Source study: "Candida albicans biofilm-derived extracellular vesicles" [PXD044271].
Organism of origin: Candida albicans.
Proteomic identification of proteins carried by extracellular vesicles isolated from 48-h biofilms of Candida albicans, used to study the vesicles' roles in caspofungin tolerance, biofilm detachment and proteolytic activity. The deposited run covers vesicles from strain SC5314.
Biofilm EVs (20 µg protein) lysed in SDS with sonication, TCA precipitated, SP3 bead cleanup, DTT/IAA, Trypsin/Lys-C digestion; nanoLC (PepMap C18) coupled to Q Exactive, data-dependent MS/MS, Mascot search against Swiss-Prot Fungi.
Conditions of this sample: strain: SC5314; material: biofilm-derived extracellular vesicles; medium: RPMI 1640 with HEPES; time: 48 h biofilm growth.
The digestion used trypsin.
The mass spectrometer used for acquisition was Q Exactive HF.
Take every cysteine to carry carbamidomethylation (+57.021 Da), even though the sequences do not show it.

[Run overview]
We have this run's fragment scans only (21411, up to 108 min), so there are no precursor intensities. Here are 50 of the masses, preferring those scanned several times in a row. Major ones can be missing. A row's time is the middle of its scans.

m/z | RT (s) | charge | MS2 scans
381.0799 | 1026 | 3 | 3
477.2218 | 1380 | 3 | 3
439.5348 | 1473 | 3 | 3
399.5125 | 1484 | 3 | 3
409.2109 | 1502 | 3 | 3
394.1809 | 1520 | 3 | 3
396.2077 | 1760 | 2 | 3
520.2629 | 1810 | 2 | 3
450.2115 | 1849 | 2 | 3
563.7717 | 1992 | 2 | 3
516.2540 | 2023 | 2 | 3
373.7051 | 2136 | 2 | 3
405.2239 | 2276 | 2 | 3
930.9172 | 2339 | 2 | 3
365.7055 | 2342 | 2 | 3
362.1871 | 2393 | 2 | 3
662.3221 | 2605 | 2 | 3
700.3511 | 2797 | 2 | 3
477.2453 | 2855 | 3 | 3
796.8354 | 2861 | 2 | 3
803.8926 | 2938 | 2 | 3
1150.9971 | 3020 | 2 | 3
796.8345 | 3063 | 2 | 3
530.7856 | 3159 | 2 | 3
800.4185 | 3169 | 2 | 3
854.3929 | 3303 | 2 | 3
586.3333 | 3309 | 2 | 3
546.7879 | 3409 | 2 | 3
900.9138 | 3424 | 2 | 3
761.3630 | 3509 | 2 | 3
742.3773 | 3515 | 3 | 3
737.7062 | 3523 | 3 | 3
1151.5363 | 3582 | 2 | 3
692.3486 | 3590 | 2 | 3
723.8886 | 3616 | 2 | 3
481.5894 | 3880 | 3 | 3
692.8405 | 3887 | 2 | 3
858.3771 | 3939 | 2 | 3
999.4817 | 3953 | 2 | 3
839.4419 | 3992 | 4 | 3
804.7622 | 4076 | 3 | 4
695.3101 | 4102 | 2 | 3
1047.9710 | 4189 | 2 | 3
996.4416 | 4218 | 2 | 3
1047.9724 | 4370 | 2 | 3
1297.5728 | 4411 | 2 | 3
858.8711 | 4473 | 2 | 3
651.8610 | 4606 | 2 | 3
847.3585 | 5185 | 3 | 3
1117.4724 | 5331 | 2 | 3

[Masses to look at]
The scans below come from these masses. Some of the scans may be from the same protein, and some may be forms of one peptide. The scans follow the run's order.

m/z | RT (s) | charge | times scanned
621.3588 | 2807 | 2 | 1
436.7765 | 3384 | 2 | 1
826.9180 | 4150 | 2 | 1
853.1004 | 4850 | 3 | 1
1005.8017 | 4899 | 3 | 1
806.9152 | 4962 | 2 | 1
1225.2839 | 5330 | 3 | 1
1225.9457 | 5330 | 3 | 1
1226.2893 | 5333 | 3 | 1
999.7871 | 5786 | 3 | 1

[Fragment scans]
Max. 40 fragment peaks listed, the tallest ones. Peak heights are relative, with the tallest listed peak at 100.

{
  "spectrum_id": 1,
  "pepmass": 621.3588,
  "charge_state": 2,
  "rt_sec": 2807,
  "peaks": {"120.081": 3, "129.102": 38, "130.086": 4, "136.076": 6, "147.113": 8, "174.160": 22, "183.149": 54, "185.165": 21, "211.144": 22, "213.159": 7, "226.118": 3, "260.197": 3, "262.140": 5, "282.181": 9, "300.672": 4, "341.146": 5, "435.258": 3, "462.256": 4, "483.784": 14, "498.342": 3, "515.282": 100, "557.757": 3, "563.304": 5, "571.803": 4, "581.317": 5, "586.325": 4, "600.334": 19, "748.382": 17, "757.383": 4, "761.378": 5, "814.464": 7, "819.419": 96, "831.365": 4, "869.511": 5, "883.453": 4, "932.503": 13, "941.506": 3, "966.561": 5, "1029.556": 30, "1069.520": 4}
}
Identified fragments: 129.10 y1-H2O; 130.09 y1-NH3; 147.11 y1; 183.15 int. PI-CO; 185.17 a2; 211.14 int. PI; 213.16 b2; 262.14 y2; 282.18 int. PIA; 462.26 y4; 515.28 y10++; 563.30 y5; 748.38 y7; 819.42 y8; 932.50 y9; 1029.56 y10
Candidate: LVPIAGQTSIDK - 0.99
Protein: aspartyl aminopeptidase (CAALFM_C110820CA, Q59WG6)

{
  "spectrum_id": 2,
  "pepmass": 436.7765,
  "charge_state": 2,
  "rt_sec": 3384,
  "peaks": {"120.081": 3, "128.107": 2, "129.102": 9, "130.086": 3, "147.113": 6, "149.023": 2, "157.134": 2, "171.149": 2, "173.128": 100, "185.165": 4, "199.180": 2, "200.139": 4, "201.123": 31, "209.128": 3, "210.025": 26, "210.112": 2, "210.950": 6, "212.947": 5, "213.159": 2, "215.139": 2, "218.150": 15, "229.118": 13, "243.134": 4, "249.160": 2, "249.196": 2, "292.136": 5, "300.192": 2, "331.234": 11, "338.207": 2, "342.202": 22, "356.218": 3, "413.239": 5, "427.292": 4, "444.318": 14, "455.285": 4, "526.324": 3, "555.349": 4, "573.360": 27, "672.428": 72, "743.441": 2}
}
Identified fragments: 129.10 y1-H2O; 130.09 y1-NH3; 147.11 y1; 173.13 a2; 185.17 int. LV-CO; 200.14 y2-H2O; 201.12 b2; 213.16 int. LV; 215.14 int. EL-CO; 218.15 y2; 229.12 int. VE; 243.13 int. EL; 300.19 b3; 331.23 y3; 338.21 int. ELI-H2O; 342.20 int. LVE; 356.22 int. ELI; 427.29 y4-NH3; 444.32 y4; 455.29 int. LVEL; 555.35 y5-H2O; 573.36 y5; 672.43 y6
Candidate: SLVELIAK - 0.99
Protein: aspartyl aminopeptidase (CAALFM_C110820CA, Q59WG6)

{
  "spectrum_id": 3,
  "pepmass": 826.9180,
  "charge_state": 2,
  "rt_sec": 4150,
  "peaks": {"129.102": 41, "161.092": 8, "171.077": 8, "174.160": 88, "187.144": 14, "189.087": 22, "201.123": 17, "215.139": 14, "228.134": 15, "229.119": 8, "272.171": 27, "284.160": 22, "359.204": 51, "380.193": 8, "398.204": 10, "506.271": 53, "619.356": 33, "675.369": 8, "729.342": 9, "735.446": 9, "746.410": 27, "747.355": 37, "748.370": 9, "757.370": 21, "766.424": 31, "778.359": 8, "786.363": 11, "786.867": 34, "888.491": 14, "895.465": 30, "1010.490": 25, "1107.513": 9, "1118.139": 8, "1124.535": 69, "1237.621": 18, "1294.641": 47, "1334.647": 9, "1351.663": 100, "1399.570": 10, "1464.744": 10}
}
Identified fragments: 161.09 a2; 171.08 b2-H2O; 187.14 int. TI-CO; 189.09 b2; 215.14 int. TI; 228.13 int. LN; 272.17 y2; 284.16 b3-H2O; 359.20 y3; 398.20 b5-H2O; 506.27 y4; 619.36 y5; 766.42 y6; 895.47 y7; 1010.49 y8; 1107.51 y9-NH3; 1124.54 y9; 1237.62 y10; 1294.64 b12; 1334.65 y12-NH3; 1351.66 y12; 1464.74 y13
Candidate: STIGGLNDEFIFSPR - 0.99
Protein: aspartyl aminopeptidase (CAALFM_C110820CA, Q59WG6)

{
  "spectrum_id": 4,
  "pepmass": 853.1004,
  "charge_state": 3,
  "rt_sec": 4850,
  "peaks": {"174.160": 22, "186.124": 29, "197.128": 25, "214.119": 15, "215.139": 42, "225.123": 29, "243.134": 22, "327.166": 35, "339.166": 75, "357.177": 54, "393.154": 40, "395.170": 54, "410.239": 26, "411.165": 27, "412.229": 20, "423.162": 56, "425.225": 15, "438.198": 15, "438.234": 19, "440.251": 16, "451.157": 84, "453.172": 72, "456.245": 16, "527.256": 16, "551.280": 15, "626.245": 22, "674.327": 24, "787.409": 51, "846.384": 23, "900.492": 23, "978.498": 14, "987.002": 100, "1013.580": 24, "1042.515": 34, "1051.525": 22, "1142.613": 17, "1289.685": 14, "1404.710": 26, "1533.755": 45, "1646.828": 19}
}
Identified fragments: 186.12 int. NV-CO; 214.12 int. NV; 215.14 a2; 225.12 b2-H2O; 243.13 b2; 327.17 int. PTQ; 339.17 b3-H2O; 357.18 b3; 412.23 y3; 438.23 b4-H2O; 440.25 int. PTQI; 456.25 b4; 527.26 y4; 674.33 y5; 787.41 y6; 900.49 y7; 978.50 y16-NH3++; 987.00 y16++; 1013.58 y8; 1042.52 y17-H2O++; 1051.53 y17++; 1142.61 y9; 1289.69 y10; 1404.71 y11; 1533.76 y12; 1646.83 y13
Candidate: ELNVEPTQIEDFELILFDHQK - 0.99
Protein: aspartyl aminopeptidase (CAALFM_C110820CA, Q59WG6)

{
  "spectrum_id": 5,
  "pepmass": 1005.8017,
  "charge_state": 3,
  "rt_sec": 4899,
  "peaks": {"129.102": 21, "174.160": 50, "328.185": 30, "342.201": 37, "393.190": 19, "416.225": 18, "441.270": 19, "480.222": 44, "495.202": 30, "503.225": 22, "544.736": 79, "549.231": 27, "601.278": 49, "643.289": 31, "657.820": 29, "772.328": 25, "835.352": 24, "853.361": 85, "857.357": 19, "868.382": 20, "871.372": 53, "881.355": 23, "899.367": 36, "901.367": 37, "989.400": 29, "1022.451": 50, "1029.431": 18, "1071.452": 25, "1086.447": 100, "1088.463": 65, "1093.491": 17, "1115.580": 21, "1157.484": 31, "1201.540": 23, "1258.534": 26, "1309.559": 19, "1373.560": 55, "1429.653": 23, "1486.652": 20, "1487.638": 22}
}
Identified fragments: 328.19 int. LDV; 342.20 int. LLD; 393.19 y3; 416.23 y4-CH4SO; 441.27 int. VLLD; 480.22 y4; 503.23 b4; 643.29 y5; 772.33 y6; 901.37 y7; 989.40 b8; 1022.45 y9-CH4SO; 1029.43 y8; 1071.45 b9-NH3; 1086.45 y9; 1088.46 b9; 1093.49 y10-CH4SO; 1157.48 y10; 1201.54 b10; 1258.53 y11; 1309.56 y12-CH4SO; 1373.56 y12; 1429.65 b12; 1486.65 y13
Candidate: QCTIDDQQVLLDVLDTAGQEEYSAM[Oxidation]R selected as M+1 - 0.90
Protein: Ras-like protein 1 (RAS1, Q59XU5)

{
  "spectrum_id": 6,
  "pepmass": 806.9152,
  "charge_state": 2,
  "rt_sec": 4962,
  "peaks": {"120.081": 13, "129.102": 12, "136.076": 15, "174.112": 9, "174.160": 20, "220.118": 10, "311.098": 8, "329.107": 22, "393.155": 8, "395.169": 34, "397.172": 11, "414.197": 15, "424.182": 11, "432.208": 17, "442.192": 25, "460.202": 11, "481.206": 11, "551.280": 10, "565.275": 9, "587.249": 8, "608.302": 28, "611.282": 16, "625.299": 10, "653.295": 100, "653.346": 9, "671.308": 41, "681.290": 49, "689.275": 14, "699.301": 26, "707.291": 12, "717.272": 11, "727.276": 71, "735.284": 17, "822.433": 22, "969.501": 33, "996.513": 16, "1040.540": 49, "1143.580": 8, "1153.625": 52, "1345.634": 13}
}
Identified fragments: 120.08 Imm-F; 129.10 y1-H2O; 329.11 b4-H2O; 432.21 a5; 442.19 b5-H2O; 460.20 b5; 551.28 y4; 608.30 y5; 822.43 y7; 969.50 y8; 1040.54 y9; 1153.63 y10
Candidate: N[Deamidated]GSSIIAFTIGEQFK - 0.90
Protein: aspartyl aminopeptidase (CAALFM_C110820CA, Q59WG6)

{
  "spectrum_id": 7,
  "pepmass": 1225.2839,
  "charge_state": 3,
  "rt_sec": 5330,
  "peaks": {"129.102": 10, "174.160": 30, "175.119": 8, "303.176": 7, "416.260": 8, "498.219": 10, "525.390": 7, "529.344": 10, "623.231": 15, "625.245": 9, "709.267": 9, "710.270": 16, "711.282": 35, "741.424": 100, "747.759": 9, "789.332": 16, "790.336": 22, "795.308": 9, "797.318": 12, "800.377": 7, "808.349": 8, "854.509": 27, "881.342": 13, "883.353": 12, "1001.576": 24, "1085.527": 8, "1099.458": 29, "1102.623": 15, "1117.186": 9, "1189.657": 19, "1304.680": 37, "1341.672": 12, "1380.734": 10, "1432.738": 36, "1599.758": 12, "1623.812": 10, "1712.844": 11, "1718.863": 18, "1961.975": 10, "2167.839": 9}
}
Identified fragments: 175.12 y1; 303.18 y2; 416.26 y3; 498.22 b5-H2O; 529.34 y4; 741.42 y6; 800.38 b14++; 854.51 y7; 1001.58 y8; 1102.62 y9; 1189.66 y10; 1304.68 y11; 1341.67 b12; 1432.74 y13; 1599.76 b14; 1712.84 b15; 1718.86 y16; 1961.98 y19
Candidate: EEGISLISLFDHEEIGSVSAQGADSTFLPDIIQR - 0.90
Protein: aspartyl aminopeptidase (CAALFM_C110820CA, Q59WG6)

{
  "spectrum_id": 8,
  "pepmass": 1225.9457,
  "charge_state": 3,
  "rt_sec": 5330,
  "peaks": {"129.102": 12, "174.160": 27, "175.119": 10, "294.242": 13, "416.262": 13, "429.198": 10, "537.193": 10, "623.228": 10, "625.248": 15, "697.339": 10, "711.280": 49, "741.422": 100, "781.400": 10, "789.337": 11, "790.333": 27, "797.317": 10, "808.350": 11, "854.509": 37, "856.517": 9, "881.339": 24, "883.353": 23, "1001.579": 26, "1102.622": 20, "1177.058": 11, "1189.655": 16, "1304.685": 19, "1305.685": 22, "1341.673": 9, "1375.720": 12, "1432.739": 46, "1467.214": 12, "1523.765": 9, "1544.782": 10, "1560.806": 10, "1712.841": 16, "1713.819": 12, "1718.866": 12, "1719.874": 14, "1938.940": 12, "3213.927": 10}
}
Identified fragments: 175.12 y1; 416.26 y3; 429.20 b4; 741.42 y6; 854.51 y7; 1001.58 y8; 1102.62 y9; 1177.06 b23-NH3++; 1189.66 y10; 1304.69 y11; 1305.69 y11 iso1; 1341.67 b12; 1375.72 y12; 1432.74 y13; 1467.21 b28++; 1560.81 y14; 1712.84 b15; 1718.87 y16; 1719.87 y16 iso1
Candidate: EEGISLISLFDHEEIGSVSAQGADSTFLPDIIQR selected as M+2 - 0.70 / EEGISLISLFDHEEIGSVSAQ[Deamidated]GADSTFLPDIIQR selected as M+1 - 0.15
A deamidated peptide is hard to tell from a heavier isotope of the unmodified one.
Protein: aspartyl aminopeptidase (CAALFM_C110820CA, Q59WG6)

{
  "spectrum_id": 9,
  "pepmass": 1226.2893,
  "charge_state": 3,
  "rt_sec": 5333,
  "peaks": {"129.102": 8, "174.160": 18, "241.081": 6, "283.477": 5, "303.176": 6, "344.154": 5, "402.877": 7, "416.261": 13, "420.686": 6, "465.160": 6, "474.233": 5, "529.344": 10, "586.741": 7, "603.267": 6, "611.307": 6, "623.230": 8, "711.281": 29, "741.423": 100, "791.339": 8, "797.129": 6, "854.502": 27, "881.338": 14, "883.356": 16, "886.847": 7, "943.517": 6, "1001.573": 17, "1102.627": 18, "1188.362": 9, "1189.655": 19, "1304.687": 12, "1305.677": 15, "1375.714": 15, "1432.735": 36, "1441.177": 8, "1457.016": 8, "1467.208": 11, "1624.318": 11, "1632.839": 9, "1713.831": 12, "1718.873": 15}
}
Identified fragments: 241.08 b2-H2O; 303.18 y2; 344.15 int. SAQG; 416.26 y3; 529.34 y4; 611.31 b6-H2O; 741.42 y6; 854.50 y7; 1001.57 y8; 1102.63 y9; 1189.66 y10; 1304.69 y11; 1375.71 y12; 1432.74 y13; 1467.21 b28++; 1718.87 y16
Candidate: EEGISLISLFDHEEIGSVSAQGADSTFLPDIIQR selected as M+3 - 0.90
Protein: aspartyl aminopeptidase (CAALFM_C110820CA, Q59WG6)

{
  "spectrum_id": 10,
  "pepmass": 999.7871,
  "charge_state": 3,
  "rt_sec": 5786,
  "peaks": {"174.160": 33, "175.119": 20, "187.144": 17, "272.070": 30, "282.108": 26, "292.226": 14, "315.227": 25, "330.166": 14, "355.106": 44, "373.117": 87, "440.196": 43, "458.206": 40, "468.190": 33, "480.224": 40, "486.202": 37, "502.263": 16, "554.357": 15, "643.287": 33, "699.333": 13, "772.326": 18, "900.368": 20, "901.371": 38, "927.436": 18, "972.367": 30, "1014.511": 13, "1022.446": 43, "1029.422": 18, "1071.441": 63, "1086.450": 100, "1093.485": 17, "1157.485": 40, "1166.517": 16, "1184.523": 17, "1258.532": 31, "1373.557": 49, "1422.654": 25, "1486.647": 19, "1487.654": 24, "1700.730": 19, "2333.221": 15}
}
Identified fragments: 175.12 y1; 272.07 b2; 330.17 int. TID; 355.11 b3-H2O; 373.12 b3; 458.21 a4; 468.19 b4-H2O; 480.22 y4; 486.20 b4; 643.29 y5; 772.33 y6; 901.37 y7; 972.37 b8; 1022.45 y9-CH4SO; 1029.42 y8; 1071.44 b9; 1086.45 y9; 1093.49 y10-CH4SO; 1157.49 y10; 1166.52 b10-H2O; 1184.52 b10; 1258.53 y11; 1373.56 y12; 1422.65 y13-CH4SO; 1486.65 y13; 1487.65 y13 iso1; 1700.73 y15
Candidate: [Gln->pyro-Glu]-QCTIDDQQVLLDVLDTAGQEEYSAM[Oxidation]R - 0.99
Protein: Ras-like protein 1 (RAS1, Q59XU5)

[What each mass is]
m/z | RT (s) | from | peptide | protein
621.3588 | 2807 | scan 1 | LVPIAGQTSIDK | aspartyl aminopeptidase (Q59WG6)
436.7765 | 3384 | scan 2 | SLVELIAK | aspartyl aminopeptidase (Q59WG6)
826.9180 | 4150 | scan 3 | STIGGLNDEFIFSPR | aspartyl aminopeptidase (Q59WG6)
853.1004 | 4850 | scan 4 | ELNVEPTQIEDFELILFDHQK | aspartyl aminopeptidase (Q59WG6)
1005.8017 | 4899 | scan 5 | QCTIDDQQVLLDVLDTAGQEEYSAM[Oxidation]R selected as M+1 | RAS1
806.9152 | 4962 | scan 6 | N[Deamidated]GSSIIAFTIGEQFK | aspartyl aminopeptidase (Q59WG6)
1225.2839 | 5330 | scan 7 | EEGISLISLFDHEEIGSVSAQGADSTFLPDIIQR | aspartyl aminopeptidase (Q59WG6)
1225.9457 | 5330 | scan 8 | EEGISLISLFDHEEIGSVSAQGADSTFLPDIIQR selected as M+2 (uncertain) | aspartyl aminopeptidase (Q59WG6)
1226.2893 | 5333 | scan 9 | EEGISLISLFDHEEIGSVSAQGADSTFLPDIIQR selected as M+3 | aspartyl aminopeptidase (Q59WG6)
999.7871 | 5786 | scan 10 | [Gln->pyro-Glu]-QCTIDDQQVLLDVLDTAGQEEYSAM[Oxidation]R | RAS1

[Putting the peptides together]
- Scans 1, 2, 3, 4, 6, 7, 8 and 9: 6 peptides of aspartyl aminopeptidase (CAALFM_C110820CA, Q59WG6). These scans cover residues 68-82, 184-195, 234-277 and 301-334 of its 496 residues.